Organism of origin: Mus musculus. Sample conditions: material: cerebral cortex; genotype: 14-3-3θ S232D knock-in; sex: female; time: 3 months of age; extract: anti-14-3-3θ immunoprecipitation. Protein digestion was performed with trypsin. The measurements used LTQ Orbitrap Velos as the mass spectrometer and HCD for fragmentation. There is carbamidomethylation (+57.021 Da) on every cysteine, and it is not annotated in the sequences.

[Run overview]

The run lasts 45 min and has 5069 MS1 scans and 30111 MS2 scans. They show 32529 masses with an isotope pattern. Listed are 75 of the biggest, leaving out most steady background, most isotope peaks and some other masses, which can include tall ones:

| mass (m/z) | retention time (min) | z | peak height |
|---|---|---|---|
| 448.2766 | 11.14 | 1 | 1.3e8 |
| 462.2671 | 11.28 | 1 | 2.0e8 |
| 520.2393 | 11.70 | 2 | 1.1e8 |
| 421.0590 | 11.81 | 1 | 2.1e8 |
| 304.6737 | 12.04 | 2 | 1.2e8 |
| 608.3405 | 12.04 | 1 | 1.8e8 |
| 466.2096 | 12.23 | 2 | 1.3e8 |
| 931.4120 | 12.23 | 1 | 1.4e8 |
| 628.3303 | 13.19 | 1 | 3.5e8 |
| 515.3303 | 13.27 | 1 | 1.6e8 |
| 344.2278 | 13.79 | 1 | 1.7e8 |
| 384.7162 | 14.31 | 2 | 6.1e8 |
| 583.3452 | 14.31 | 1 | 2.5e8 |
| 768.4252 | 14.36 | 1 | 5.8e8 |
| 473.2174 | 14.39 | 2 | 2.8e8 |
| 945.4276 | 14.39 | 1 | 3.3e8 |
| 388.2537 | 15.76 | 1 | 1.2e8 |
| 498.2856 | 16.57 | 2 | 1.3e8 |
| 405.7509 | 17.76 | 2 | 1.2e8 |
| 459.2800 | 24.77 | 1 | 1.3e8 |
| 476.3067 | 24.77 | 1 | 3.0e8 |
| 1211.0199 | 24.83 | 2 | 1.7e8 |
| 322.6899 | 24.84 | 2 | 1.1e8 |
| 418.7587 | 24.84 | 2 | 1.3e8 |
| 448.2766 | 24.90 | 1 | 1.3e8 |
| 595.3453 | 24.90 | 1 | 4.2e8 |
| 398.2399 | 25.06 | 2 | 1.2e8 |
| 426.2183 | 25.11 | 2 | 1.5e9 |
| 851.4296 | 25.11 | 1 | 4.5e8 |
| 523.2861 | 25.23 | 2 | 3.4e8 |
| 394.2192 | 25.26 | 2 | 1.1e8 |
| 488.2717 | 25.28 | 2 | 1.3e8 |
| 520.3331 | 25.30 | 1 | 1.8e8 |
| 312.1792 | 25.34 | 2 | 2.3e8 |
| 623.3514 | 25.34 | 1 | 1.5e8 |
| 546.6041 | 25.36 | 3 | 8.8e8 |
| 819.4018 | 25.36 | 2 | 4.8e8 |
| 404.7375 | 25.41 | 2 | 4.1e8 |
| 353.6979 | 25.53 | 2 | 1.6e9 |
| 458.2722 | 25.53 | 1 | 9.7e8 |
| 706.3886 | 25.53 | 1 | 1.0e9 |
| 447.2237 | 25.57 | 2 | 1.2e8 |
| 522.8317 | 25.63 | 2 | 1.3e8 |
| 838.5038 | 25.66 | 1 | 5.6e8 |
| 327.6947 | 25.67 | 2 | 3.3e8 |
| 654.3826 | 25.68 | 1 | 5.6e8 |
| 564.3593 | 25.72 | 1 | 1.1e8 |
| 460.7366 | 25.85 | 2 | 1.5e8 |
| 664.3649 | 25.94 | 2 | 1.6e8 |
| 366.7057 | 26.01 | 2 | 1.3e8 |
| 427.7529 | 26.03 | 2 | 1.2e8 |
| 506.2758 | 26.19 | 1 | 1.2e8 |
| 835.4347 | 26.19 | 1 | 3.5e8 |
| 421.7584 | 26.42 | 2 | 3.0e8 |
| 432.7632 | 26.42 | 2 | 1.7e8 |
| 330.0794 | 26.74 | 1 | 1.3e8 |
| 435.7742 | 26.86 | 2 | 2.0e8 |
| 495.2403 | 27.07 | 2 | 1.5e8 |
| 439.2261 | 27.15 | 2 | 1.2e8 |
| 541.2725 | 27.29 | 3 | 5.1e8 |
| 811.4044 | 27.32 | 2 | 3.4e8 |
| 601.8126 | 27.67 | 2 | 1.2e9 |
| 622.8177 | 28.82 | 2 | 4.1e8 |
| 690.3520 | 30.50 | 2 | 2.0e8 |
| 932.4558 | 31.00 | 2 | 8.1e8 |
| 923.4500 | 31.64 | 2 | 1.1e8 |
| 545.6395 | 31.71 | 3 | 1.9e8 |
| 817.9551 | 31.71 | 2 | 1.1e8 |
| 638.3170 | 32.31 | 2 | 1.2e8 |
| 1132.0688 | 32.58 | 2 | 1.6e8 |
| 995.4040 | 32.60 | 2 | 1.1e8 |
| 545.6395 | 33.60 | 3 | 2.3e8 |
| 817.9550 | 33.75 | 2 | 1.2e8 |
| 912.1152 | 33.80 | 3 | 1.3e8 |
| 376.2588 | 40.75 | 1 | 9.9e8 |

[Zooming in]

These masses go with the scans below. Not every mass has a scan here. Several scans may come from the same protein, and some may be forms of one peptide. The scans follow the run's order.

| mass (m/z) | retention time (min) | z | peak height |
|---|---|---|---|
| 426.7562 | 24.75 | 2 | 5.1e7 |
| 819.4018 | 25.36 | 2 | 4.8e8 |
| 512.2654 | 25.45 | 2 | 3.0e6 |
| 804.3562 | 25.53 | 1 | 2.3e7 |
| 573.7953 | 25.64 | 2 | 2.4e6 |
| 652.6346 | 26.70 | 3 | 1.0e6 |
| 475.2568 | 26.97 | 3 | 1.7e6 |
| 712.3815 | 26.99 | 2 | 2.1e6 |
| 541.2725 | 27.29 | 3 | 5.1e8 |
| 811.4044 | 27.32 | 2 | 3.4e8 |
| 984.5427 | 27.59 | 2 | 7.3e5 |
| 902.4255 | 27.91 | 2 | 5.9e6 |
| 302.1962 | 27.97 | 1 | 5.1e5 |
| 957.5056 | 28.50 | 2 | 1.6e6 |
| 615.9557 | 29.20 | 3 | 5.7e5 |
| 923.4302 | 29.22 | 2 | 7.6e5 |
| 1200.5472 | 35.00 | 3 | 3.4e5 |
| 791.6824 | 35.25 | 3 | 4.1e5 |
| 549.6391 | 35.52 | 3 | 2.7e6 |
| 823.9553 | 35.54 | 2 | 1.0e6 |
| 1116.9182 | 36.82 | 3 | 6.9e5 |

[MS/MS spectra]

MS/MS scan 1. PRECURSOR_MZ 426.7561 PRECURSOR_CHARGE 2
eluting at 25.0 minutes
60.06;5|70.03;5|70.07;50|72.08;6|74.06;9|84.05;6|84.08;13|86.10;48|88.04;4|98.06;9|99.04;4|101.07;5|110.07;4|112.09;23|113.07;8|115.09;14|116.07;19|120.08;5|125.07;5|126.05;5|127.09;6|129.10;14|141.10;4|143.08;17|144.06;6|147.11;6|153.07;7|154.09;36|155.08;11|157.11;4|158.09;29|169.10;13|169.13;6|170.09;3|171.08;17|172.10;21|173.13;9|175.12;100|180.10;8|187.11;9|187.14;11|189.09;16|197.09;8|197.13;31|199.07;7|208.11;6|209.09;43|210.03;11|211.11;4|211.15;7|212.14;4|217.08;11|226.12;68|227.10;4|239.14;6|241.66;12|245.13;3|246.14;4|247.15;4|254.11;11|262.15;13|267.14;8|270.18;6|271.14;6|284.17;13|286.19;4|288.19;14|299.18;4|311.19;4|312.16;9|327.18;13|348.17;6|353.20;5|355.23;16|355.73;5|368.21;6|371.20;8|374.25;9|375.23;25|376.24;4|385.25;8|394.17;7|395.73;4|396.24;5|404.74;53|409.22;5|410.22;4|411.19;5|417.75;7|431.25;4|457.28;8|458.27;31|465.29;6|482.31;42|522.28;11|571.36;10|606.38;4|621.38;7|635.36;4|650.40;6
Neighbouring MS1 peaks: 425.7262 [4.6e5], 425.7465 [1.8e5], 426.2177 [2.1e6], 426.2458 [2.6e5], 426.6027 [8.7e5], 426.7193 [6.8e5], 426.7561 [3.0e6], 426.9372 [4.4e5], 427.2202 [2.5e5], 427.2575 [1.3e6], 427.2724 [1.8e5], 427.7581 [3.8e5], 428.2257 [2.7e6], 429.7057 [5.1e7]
Suggested sequence: (+42.01)-TARPPLR
Match probability: 85%
Not ruled out: something unlisted (15%)
Annotated peaks: 70.07 = imm. P | 74.06 = imm. T | 86.10 = imm. L/I | 112.09 = imm. R-NH3 | 116.07 = a1 | 144.06 = b1 | 157.11 = y1-H2O | 158.09 = y1-NH3 | 175.12 = y1 | 187.11 = a2 | 197.09 = b2-H2O | 226.12 = b4-NH3++ | 241.66 = y4++ | 311.19 = y5-NH3++ | 353.20 = b3-H2O | 355.23 = y6++ | 371.20 = b3 | 385.25 = y3 | 417.75 = parent-H2O++ | 465.29 = y4-NH3 | 482.31 = y4 | 621.38 = y5-NH3

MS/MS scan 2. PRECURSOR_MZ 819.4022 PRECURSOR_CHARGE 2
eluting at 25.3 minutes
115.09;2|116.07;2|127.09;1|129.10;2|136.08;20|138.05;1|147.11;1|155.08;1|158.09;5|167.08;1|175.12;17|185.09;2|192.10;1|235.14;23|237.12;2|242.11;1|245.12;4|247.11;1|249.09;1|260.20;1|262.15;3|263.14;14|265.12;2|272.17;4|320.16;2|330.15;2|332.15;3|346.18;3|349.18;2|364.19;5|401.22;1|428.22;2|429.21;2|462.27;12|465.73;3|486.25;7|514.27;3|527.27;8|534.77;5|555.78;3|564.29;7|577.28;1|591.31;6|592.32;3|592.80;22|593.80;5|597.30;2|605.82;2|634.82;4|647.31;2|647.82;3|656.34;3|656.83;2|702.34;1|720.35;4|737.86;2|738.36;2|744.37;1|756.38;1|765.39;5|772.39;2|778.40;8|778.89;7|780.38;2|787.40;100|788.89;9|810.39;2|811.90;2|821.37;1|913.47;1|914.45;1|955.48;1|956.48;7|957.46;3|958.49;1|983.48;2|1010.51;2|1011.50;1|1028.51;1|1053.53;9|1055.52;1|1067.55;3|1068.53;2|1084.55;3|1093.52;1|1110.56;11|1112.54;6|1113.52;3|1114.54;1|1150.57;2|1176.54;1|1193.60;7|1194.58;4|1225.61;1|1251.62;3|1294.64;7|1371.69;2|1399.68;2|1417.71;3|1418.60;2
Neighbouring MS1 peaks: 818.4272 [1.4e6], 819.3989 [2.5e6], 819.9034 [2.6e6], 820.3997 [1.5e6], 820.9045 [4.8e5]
Suggested sequence: VYTM(+15.99)GPPREELSSR
Match probability: 75%
Not ruled out: something unlisted (25%)
Annotated peaks: 136.08 = imm. Y | 158.09 = y1-NH3 | 175.12 = y1 | 235.14 = a2 | 245.12 = b2-H2O | 262.15 = y2 | 263.14 = b2 | 332.15 = y3-NH3 | 346.18 = b3-H2O | 349.18 = y3 | 364.19 = b3 | 462.27 = y4 | 527.27 = y9-NH3++ | 555.78 = y10-NH3++ | 564.29 = y10++ | 591.31 = y5 | 702.34 = y6-H2O | 720.35 = y6 | 810.39 = parent-H2O++ | 955.48 = y8-H2O | 956.48 = y8-NH3 | 1053.53 = y9-NH3 | 1110.56 = y10-NH3 | 1112.54 = b10-CH4SO | 1176.54 = b10 | 1399.68 = b13-CH4SO

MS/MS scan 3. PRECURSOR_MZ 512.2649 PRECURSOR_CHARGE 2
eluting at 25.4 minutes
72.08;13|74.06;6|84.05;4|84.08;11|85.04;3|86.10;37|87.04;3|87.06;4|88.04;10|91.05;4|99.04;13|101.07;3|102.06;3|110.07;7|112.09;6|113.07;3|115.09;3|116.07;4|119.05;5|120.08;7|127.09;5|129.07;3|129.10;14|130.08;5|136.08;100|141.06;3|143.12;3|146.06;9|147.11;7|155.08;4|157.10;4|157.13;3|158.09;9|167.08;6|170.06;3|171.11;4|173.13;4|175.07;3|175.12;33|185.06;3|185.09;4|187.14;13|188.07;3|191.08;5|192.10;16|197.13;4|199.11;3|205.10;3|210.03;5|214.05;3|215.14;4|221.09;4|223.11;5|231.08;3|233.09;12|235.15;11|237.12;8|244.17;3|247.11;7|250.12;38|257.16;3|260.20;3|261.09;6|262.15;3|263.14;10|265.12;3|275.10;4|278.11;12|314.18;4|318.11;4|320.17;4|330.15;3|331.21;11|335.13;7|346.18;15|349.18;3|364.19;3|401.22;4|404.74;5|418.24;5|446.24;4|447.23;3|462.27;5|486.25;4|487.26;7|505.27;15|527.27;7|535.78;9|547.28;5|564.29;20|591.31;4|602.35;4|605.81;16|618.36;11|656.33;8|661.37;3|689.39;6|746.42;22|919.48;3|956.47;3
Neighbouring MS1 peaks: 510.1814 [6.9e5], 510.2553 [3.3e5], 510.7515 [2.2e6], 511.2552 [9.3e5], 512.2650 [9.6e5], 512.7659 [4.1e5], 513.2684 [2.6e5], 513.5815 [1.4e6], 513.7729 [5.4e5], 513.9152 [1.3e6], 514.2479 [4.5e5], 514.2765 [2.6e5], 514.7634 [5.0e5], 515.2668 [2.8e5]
Suggested sequence: NYGALSSGVR
Match probability: 99%
Not ruled out: nothing close
Annotated peaks: 72.08 = imm. V | 86.10 = imm. L/I | 87.06 = a1 | 112.09 = imm. R-NH3 | 129.10 = int. GV-CO | 136.08 = imm. Y | 157.10 = int. GV | 158.09 = y1-NH3 | 175.12 = y1 | 250.12 = a2 | 257.16 = y2-NH3 | 261.09 = b2-NH3 | 278.11 = b2 | 314.18 = y3-NH3 | 318.11 = b3-NH3 | 335.13 = b3 | 401.22 = y4-NH3 | 418.24 = y4 | 446.24 = y9-H2O++ | 487.26 = y5-H2O | 505.27 = y5 | 618.36 = y6 | 689.39 = y7 | 746.42 = y8

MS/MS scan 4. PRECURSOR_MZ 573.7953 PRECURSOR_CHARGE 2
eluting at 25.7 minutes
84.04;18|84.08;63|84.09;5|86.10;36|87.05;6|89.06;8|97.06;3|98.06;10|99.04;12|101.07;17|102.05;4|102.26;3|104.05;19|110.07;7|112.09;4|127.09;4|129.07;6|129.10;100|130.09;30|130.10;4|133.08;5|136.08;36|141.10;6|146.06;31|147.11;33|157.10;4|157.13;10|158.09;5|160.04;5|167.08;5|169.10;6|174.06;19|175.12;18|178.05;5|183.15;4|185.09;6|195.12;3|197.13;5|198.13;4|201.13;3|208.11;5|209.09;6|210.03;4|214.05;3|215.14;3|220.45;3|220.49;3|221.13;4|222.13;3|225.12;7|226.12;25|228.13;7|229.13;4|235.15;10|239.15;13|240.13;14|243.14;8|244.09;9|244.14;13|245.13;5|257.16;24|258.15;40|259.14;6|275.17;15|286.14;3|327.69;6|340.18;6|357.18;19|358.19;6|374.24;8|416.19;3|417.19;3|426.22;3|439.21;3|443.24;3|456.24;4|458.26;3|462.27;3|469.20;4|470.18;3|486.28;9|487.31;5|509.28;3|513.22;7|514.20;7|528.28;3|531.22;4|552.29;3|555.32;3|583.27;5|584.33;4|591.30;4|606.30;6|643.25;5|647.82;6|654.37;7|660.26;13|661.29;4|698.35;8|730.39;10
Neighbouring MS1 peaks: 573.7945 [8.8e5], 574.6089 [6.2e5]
Suggested sequence: (+26.02)-M(+15.99)DKNELVQK
Match probability: 90%
Not ruled out: nothing close
Annotated peaks: 84.04 = imm. E-H2O | 84.08 = imm. K-NH3 | 86.10 = imm. L/I | 101.07 = imm. Q | 102.05 = imm. E | 104.05 = imm. M | 129.10 = y1-H2O | 130.09 = y1-NH3 | 130.10 = y1-H2O isotope | 146.06 = a1 | 147.11 = y1 | 174.06 = b1 | 258.15 = y2-NH3 | 275.17 = y2 | 357.18 = int. NEL | 374.24 = y3 | 456.24 = int. NELV | 487.31 = y4 | 514.20 = b4-NH3 | 531.22 = b4 | 643.25 = b5-NH3 | 660.26 = b5

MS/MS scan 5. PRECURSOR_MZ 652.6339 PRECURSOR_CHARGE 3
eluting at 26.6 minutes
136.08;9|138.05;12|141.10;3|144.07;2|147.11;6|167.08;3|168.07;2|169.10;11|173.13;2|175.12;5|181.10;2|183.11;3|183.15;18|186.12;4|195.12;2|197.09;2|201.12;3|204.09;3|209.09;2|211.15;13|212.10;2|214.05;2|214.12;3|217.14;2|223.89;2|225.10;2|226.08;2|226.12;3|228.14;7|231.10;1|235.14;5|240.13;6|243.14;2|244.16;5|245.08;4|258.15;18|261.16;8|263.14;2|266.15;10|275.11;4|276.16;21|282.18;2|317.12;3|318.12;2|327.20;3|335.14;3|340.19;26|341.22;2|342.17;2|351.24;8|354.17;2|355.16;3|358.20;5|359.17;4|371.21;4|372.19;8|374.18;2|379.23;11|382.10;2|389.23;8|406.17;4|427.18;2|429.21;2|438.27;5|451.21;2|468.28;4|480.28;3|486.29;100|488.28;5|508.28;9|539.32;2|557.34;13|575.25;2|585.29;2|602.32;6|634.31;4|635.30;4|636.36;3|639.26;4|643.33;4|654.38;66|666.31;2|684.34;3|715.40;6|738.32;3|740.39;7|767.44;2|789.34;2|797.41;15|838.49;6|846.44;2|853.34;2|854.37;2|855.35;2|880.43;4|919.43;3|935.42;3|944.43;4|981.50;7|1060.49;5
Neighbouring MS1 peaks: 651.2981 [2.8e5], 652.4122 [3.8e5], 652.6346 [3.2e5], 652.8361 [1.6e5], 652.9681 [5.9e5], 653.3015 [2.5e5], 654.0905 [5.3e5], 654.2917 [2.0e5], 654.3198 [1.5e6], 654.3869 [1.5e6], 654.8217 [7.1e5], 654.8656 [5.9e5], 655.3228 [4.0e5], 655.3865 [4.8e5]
Suggested sequence: MSM(+31.99)KEVDEQMLNVQNK
Match probability: 30%
Not ruled out: M(+31.99)SMKEVDEQMLNVQNK (5%); something unlisted (65%)
Annotated peaks (first sequence): 147.11 = y1 | 243.14 = y2-H2O | 261.16 = y2 | 372.19 = y3-NH3 | 382.10 = b3 | 427.18 = b7++ | 488.28 = y4 | 585.29 = y5-NH3 | 602.32 = y5 | 715.40 = y6 | 738.32 = b6 | 846.44 = y7 | 853.34 = b7

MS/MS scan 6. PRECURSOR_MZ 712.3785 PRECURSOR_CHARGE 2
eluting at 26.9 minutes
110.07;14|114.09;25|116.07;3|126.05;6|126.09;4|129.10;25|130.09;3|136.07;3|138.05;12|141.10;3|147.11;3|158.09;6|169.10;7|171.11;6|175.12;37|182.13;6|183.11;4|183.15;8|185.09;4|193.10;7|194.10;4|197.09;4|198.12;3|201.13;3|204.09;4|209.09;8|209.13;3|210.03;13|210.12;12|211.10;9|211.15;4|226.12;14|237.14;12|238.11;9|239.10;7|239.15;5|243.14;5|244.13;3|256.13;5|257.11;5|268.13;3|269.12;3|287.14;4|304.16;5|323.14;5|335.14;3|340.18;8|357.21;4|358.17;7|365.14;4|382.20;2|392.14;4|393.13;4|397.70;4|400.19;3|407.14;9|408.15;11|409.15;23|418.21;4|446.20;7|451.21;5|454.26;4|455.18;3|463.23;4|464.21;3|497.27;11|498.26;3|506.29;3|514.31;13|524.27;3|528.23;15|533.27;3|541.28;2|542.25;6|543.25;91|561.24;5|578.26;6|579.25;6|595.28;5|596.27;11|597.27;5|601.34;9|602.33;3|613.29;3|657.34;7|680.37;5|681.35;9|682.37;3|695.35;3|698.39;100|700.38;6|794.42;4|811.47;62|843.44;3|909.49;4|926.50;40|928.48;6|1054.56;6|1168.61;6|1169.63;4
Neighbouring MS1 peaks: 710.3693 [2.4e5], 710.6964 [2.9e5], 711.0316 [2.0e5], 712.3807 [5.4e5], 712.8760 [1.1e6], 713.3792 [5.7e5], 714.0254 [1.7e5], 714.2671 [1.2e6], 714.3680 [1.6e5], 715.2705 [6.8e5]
Suggested sequence: (+42.01)-VNNKDLPSPIER
Match probability: 90%
Not ruled out: nothing close
Annotated peaks: 114.09 = a1 | 158.09 = y1-NH3 | 175.12 = y1 | 239.10 = b2-NH3 | 256.13 = b2 | 287.14 = y2-NH3 | 304.16 = y2 | 357.21 = int. KDL | 358.17 = int. NKD | 497.27 = y4-NH3 | 498.26 = b4 | 524.27 = int. PSPIE | 595.28 = b5-H2O | 596.27 = b5-NH3 | 601.34 = y5 | 613.29 = b5 | 680.37 = y6-H2O | 681.35 = y6-NH3 | 698.39 = y6 | 811.47 = y7 | 926.50 = y8

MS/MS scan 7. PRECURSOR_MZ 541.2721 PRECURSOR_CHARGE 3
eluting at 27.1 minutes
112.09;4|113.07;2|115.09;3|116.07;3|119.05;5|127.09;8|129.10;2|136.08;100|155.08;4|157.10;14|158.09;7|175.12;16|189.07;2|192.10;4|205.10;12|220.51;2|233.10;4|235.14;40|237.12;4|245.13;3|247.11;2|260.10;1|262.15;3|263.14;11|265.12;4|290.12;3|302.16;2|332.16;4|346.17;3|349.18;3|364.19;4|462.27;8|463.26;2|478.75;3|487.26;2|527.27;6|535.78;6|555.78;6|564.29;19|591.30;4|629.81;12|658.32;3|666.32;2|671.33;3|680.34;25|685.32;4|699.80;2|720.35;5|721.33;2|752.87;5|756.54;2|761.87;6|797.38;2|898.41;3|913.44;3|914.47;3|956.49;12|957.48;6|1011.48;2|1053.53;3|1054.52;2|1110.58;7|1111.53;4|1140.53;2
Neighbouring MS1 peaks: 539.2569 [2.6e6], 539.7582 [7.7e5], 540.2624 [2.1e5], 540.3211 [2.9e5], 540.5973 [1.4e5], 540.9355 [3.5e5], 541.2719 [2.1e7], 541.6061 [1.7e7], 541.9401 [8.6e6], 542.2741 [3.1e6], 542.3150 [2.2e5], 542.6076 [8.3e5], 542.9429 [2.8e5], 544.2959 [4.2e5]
Suggested sequence: VYTMGPPREELSSR
Match probability: 99%
Not ruled out: nothing close
Annotated peaks: 112.09 = imm. R-NH3 | 127.09 = int. GP-CO | 136.08 = imm. Y | 155.08 = int. GP | 158.09 = y1-NH3 | 175.12 = y1 | 189.07 = int. MG | 205.10 = int. TM-CO | 233.10 = int. TM | 235.14 = a2 | 237.12 = int. YT-CO | 245.13 = b2-H2O | 247.11 = int. YT-H2O | 262.15 = y2 | 263.14 = b2 | 265.12 = int. YT | 332.16 = y3-NH3 | 346.17 = b3-H2O | 349.18 = y3 | 364.19 = b3 | 462.27 = y4 | 478.75 = y8-NH3++ | 487.26 = y8++ | 527.27 = y9-NH3++ | 535.78 = y9++ | 555.78 = y10-NH3++ | 564.29 = y10++ | 591.30 = y5 | 629.81 = y11++ | 671.33 = y12-H2O++ | 680.34 = y12++ | 720.35 = y6 | 752.87 = y13-H2O++ | 761.87 = y13++ | 956.49 = y8-NH3 | 1053.53 = y9-NH3

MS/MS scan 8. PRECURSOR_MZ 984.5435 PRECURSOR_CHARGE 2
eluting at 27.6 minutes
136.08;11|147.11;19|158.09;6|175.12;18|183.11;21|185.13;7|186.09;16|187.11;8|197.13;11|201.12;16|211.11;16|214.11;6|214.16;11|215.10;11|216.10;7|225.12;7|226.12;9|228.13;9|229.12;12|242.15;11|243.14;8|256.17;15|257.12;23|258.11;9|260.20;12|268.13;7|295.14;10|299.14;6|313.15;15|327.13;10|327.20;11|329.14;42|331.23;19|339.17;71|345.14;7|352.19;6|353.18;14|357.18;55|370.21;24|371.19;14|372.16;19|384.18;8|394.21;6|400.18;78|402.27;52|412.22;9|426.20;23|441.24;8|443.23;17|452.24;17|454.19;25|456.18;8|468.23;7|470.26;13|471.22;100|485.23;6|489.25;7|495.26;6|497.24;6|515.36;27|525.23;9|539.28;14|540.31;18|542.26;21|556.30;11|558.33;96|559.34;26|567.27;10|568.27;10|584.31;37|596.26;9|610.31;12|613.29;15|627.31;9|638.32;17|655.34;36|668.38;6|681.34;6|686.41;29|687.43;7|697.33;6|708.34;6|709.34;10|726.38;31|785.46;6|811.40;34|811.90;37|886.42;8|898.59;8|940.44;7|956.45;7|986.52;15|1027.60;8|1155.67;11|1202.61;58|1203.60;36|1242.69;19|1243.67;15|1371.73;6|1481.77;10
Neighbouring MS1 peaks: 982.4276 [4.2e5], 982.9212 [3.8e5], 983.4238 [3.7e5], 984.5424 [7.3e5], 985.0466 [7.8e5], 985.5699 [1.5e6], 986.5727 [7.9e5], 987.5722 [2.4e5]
Suggested sequence: EVQLQQSGAELVKPGASVK
Match probability: 80%
Not ruled out: something unlisted (20%)
Annotated peaks: 147.11 = y1 | 201.12 = a2 | 211.11 = b2-H2O | 216.10 = int. SGA | 226.12 = int. PGA | 258.11 = int. GAE | 313.15 = int. PGAS | 339.17 = b3-H2O | 345.14 = int. SGAE | 357.18 = b3 | 370.21 = int. QLQ | 371.19 = int. GAEL | 452.24 = b4-H2O | 470.26 = b4 | 540.31 = y6-H2O | 558.33 = y6 | 686.41 = y7 | 709.34 = b6-NH3 | 726.38 = b6 | 898.59 = y9 | 1027.60 = y10 | 1155.67 = y12 | 1242.69 = y13 | 1481.77 = y15-NH3

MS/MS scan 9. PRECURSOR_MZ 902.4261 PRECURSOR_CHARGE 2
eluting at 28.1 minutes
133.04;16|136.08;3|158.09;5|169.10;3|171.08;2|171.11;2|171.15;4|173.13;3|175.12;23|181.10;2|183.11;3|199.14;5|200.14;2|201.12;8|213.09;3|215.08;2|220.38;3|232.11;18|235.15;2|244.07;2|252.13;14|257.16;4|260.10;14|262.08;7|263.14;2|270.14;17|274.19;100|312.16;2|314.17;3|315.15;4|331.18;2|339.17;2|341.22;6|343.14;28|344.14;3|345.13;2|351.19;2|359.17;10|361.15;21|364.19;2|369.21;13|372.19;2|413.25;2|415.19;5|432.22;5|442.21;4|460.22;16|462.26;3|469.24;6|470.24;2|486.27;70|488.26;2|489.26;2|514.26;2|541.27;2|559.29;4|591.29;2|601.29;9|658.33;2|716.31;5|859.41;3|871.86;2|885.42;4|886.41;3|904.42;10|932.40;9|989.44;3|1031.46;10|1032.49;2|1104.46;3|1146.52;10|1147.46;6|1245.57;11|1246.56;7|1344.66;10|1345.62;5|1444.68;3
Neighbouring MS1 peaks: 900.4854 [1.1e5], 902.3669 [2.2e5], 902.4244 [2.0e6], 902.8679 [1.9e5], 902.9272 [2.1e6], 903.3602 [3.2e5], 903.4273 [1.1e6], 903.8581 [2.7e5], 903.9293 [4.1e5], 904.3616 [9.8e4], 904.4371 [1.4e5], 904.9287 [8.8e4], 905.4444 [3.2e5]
Suggested sequence: VTCVVVDVSEDDPDVR
Match probability: 99%
Not ruled out: nothing close
Annotated peaks: 133.04 = imm. C(cam) | 158.09 = y1-NH3 | 171.15 = int. VV-CO | 173.13 = a2 | 175.12 = y1 | 183.11 = b2-H2O | 199.14 = int. VV | 201.12 = b2 | 213.09 = int. DP | 232.11 = int. CV-CO | 244.07 = int. TC-H2O | 257.16 = y2-NH3 | 260.10 = int. CV | 262.08 = int. TC | 274.19 = y2 | 314.17 = int. VVD | 343.14 = b3-H2O | 359.17 = int. CVV | 361.15 = b3 | 372.19 = y3-NH3 | 442.21 = b4-H2O | 460.22 = b4 | 469.24 = y4-NH3 | 486.27 = y4 | 541.27 = b5-H2O | 559.29 = b5 | 601.29 = y5 | 716.31 = y6 | 932.40 = y8 | 1031.46 = y9 | 1245.57 = y11

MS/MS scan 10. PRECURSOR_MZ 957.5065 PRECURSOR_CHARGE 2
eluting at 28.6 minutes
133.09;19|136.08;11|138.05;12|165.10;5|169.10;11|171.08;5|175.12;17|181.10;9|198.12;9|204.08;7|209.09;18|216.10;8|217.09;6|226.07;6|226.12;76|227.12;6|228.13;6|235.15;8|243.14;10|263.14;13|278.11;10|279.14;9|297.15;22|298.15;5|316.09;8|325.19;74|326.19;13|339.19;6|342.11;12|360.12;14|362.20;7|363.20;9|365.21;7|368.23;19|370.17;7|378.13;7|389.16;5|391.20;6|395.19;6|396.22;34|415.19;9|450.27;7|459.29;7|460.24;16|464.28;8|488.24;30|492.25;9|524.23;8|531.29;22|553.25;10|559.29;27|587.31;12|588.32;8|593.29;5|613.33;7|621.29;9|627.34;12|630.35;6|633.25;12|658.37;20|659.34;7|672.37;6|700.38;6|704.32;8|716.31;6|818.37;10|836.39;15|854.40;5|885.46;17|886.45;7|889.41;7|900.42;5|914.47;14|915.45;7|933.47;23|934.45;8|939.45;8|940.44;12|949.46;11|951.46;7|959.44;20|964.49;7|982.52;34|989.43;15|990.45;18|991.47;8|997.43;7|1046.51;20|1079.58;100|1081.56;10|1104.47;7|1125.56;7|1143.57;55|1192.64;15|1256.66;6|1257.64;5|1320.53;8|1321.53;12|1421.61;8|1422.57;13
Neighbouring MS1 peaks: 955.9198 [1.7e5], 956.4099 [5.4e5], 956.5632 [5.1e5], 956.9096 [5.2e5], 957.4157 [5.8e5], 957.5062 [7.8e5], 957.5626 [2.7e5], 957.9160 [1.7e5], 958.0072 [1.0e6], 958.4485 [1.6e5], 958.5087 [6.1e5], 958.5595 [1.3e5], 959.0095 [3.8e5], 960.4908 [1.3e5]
Suggested sequence: APQVYVLPPPAEEM(+15.99)TKK
Match probability: 25%
Not ruled out: APQVYVLPP(+15.99)PAEEMTKK (5%); something unlisted (70%)
Annotated peaks (first sequence): 136.08 = imm. Y | 169.10 = b2 | 279.14 = b3-H2O | 368.23 = a4 | 396.22 = b4 | 459.29 = y4-CH4SO | 531.29 = a5 | 559.29 = b5 | 658.37 = b6 | 885.46 = y8-CH4SO | 949.46 = y8 | 982.52 = y9-CH4SO | 1046.51 = y9 | 1079.58 = y10-CH4SO | 1125.56 = y10-H2O | 1143.57 = y10 | 1256.66 = y11

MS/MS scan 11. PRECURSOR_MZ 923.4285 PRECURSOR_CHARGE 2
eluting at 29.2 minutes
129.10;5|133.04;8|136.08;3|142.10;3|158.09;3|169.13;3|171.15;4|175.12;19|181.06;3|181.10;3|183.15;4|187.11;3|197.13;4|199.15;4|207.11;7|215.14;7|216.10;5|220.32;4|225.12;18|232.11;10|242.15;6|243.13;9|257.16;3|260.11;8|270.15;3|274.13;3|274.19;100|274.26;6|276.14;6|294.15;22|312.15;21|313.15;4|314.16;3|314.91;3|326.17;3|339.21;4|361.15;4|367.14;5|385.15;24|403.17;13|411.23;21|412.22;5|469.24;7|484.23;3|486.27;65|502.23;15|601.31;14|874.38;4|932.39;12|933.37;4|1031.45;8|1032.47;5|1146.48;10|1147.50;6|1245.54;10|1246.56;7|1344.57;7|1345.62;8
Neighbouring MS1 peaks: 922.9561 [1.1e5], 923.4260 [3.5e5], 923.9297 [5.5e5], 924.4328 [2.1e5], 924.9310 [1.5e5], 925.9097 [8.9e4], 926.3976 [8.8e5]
Relative to scan 9, the neutral mass is about 42.00 Da heavier. Shared peaks include that scan's y1, y2, y4, y8 and y9. Moved by the same mass: that scan's b2 to 243.13, b3 to 403.17, b4 to 502.23, b5 to 601.31.
Suggested sequence: (+42.01)-VTCVVVDVSEDDPDVR
Match probability: 90%
Not ruled out: nothing close
Annotated peaks: 133.04 = imm. C(cam) | 158.09 = y1-NH3 | 171.15 = int. VV-CO | 175.12 = y1 | 187.11 = int. VS | 199.15 = int. VV | 215.14 = a2 | 225.12 = b2-H2O | 232.11 = int. CV-CO | 243.13 = b2 | 257.16 = y2-NH3 | 260.11 = int. CV | 274.19 = y2 | 312.15 = int. PDV | 361.15 = int. TCV | 385.15 = b3-H2O | 403.17 = b3 | 469.24 = y4-NH3 | 484.23 = b4-H2O | 486.27 = y4 | 502.23 = b4 | 601.31 = b5 | 932.39 = y8 | 1031.45 = y9 | 1146.48 = y10 | 1245.54 = y11

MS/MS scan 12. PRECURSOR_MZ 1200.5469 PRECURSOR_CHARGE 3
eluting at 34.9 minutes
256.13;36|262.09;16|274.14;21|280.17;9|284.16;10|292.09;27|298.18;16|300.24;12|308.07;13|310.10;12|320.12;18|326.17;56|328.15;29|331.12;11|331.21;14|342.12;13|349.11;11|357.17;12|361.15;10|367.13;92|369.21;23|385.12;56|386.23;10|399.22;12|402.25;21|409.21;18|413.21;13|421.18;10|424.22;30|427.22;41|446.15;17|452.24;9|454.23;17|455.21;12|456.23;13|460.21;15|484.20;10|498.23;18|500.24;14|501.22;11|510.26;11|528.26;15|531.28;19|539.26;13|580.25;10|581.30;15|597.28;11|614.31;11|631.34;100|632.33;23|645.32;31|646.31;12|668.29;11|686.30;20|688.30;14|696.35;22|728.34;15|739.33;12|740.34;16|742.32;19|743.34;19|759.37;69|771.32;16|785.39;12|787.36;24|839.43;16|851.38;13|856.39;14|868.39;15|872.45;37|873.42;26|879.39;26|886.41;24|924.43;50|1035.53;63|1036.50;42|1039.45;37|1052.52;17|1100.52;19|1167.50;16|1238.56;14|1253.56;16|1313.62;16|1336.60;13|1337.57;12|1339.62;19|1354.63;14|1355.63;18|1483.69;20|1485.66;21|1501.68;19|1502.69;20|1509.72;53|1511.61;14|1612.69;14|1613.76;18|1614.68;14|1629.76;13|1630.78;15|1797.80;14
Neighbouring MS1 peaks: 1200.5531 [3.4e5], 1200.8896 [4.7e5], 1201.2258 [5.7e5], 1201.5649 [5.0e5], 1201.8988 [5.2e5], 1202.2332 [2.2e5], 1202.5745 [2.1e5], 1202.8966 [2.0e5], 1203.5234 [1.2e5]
Suggested sequence: SVSLTCM(+15.99)INGFYPSDISVEWEKN(+0.98)GKAEDNYK as its M+1 isotope
Match probability: 50%
Not ruled out: something unlisted (50%)
Annotated peaks: 256.13 = b3-H2O | 274.14 = b3 | 361.15 = y6-H2O++ | 369.21 = b4-H2O | 424.22 = y3 | 539.26 = y4 | 668.29 = y5 | 739.33 = y6 | 740.34 = y6 isotope | 924.43 = y8 | 1039.45 = y9 | 1337.57 = y23-NH3++ | 1797.80 = y15

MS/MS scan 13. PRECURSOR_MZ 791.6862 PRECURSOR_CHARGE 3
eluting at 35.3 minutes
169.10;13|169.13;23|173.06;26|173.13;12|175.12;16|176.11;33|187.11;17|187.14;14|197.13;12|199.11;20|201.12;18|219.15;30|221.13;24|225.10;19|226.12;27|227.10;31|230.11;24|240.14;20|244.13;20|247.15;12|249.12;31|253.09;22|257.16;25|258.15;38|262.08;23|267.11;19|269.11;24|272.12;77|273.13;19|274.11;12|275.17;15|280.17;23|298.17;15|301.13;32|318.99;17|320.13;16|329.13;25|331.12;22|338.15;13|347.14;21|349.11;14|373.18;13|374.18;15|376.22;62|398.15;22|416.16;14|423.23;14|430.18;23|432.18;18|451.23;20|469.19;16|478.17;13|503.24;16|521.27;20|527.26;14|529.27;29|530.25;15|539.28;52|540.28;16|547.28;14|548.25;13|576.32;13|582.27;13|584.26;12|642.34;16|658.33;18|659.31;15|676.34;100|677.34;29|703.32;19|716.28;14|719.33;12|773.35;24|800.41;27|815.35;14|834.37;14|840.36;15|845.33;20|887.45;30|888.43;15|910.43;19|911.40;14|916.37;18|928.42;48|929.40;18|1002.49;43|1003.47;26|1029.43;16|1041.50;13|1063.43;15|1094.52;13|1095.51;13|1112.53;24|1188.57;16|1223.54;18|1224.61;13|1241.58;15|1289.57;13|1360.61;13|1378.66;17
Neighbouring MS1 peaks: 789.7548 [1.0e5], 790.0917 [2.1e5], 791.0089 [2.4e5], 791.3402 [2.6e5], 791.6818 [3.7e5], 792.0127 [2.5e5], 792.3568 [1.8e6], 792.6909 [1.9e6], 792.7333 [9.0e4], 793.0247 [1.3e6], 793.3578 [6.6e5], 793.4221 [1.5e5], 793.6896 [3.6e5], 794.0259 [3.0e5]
Suggested sequence: GDVFTCSVM(+15.99)HEALHN(-17.03)HYTQK
Match probability: 40%
Not ruled out: something unlisted (60%)
Annotated peaks: 173.06 = b2 | 244.13 = a3 | 257.16 = y2-H2O | 258.15 = y2-NH3 | 272.12 = b3 | 275.17 = y2 | 329.13 = int. CSV-H2O | 347.14 = int. CSV | 349.11 = int. TCS | 376.22 = y3 | 398.15 = int. N(-17.03)HY | 451.23 = int. HEAL | 503.24 = y8-H2O++ | 521.27 = y4-H2O | 539.28 = y4 | 658.33 = y5-H2O | 659.31 = y5-NH3 | 676.34 = y5 | 773.35 = y6 | 840.36 = b15-H2O++ | 910.43 = y7 | 1094.52 = y9

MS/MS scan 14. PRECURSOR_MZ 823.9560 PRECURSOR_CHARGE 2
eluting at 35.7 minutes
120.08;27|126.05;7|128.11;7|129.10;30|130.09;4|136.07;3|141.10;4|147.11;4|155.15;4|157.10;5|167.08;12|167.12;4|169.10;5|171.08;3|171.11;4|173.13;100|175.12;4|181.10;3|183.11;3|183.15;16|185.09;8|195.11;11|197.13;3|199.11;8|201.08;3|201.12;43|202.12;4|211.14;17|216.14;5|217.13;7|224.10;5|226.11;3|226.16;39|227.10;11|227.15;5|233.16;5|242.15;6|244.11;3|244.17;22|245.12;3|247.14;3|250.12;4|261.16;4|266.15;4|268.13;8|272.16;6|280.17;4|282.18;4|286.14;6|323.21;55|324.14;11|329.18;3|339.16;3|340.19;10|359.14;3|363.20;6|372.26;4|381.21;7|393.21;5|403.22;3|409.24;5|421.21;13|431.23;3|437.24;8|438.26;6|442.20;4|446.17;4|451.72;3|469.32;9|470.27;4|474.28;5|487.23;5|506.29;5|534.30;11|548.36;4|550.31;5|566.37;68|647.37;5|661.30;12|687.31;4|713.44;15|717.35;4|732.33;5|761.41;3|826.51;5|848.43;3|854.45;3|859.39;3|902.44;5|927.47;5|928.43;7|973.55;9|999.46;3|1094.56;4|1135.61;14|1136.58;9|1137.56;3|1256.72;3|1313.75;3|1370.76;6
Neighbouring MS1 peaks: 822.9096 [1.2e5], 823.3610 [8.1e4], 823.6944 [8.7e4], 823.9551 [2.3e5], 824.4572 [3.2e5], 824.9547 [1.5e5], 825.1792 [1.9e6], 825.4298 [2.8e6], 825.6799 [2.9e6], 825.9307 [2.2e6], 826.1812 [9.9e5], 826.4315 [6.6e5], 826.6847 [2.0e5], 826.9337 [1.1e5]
Suggested sequence: FEGGPSVFLFPPKPK
Match probability: 90%
Not ruled out: nothing close
Annotated peaks: 120.08 = imm. F | 129.10 = y1-H2O | 130.09 = y1-NH3 | 147.11 = y1 | 226.16 = y2-H2O | 244.17 = y2 | 372.26 = y3 | 469.32 = y4 | 566.37 = y5 | 713.44 = y6 | 826.51 = y7 | 1256.72 = y11 | 1313.75 = y12 | 1370.76 = y13

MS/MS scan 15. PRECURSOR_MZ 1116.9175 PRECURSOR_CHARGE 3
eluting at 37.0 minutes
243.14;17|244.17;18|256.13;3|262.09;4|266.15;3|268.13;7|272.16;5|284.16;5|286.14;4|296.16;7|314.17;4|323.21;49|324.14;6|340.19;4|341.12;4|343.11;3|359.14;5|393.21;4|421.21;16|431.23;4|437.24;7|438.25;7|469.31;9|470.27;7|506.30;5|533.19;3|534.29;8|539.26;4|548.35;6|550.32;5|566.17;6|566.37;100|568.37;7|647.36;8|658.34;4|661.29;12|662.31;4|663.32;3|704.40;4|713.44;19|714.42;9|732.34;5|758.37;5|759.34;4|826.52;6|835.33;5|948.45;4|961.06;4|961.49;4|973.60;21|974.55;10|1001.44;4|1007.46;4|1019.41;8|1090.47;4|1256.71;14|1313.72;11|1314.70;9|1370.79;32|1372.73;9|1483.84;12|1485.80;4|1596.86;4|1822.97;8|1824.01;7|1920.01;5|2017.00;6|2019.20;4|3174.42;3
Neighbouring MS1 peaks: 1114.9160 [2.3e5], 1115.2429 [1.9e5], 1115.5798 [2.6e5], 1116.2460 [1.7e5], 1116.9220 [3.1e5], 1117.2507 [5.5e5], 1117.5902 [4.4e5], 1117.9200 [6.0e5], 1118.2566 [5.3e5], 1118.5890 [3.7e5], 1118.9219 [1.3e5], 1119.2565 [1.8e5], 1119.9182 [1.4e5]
Suggested sequence: (+42.01)-TVAPSTCSKPTCPPPELLGGPSVFIFPPKPK
Match probability: 35%
Not ruled out: something unlisted (65%)
Annotated peaks: 243.14 = b2 | 244.17 = y2 | 256.13 = int. APS | 262.09 = int. TC | 266.15 = int. PSV-H2O | 268.13 = int. PST-H2O | 284.16 = int. PSV | 286.14 = int. PST | 296.16 = b3-H2O | 314.17 = b3 | 323.21 = int. PPK | 340.19 = int. PEL | 393.21 = b4-H2O | 431.23 = int. PSVF | 437.24 = int. PPEL | 469.31 = y4 | 550.32 = int. PPELL | 566.37 = y5 | 713.44 = y6 | 759.34 = b7 | 826.52 = y7 | 973.60 = y8 | 1370.79 = y13 | 1483.84 = y14

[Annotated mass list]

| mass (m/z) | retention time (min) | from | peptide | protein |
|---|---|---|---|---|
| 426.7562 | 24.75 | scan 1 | (+42.01)-TARPPLR | - |
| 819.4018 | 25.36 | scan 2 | VYTM(+15.99)GPPREELSSR (uncertain) | - |
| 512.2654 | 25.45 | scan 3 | NYGALSSGVR | Ig gamma-3 chain C region (P03987) |
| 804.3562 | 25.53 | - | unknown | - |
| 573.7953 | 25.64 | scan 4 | (+26.02)-M(+15.99)DKNELVQK | Ywhaz |
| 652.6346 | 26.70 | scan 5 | MSM(+31.99)KEVDEQMLNVQNK (only a guess) | Tubb2a (or a close relative), if the peptide is right |
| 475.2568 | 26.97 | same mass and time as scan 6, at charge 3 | (+42.01)-VNNKDLPSPIER | Ighg2b |
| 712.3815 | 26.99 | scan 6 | (+42.01)-VNNKDLPSPIER | Ighg2b |
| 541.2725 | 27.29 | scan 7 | VYTMGPPREELSSR | - |
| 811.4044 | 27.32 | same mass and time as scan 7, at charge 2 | VYTMGPPREELSSR | - |
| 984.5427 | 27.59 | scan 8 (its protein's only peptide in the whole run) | EVQLQQSGAELVKPGASVK (uncertain) | Igh, if the peptide is right (rests on one peptide) |
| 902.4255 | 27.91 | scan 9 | VTCVVVDVSEDDPDVR | a variant or close relative of Ighg2b |
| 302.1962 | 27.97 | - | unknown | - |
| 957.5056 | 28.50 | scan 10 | APQVYVLPPPAEEM(+15.99)TKK (only a guess) | MAb 44B1 heavy chain (A0A0E4B366), if the peptide is right |
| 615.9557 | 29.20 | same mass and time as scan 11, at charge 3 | (+42.01)-VTCVVVDVSEDDPDVR | a variant or close relative of Ighg2b |
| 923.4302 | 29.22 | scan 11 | (+42.01)-VTCVVVDVSEDDPDVR | a variant or close relative of Ighg2b |
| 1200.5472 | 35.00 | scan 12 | SVSLTCM(+15.99)INGFYPSDISVEWEKN(+0.98)GKAEDNYK as its M+1 isotope (only a guess) | - |
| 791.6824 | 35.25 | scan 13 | GDVFTCSVM(+15.99)HEALHN(-17.03)HYTQK (only a guess) | - |
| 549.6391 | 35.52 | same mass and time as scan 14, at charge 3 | FEGGPSVFLFPPKPK | Anti-lox-1 15C4 heavy chain (A0A097PUG1) |
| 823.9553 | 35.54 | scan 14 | FEGGPSVFLFPPKPK | Anti-lox-1 15C4 heavy chain (A0A097PUG1) |
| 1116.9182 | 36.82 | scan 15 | (+42.01)-TVAPSTCSKPTCPPPELLGGPSVFIFPPKPK (only a guess) | - |

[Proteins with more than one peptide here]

- Scans 6, 9 and 11: 2 peptides of Immunoglobulin heavy constant gamma 2B (Ighg2b, P01867) or of its close relatives.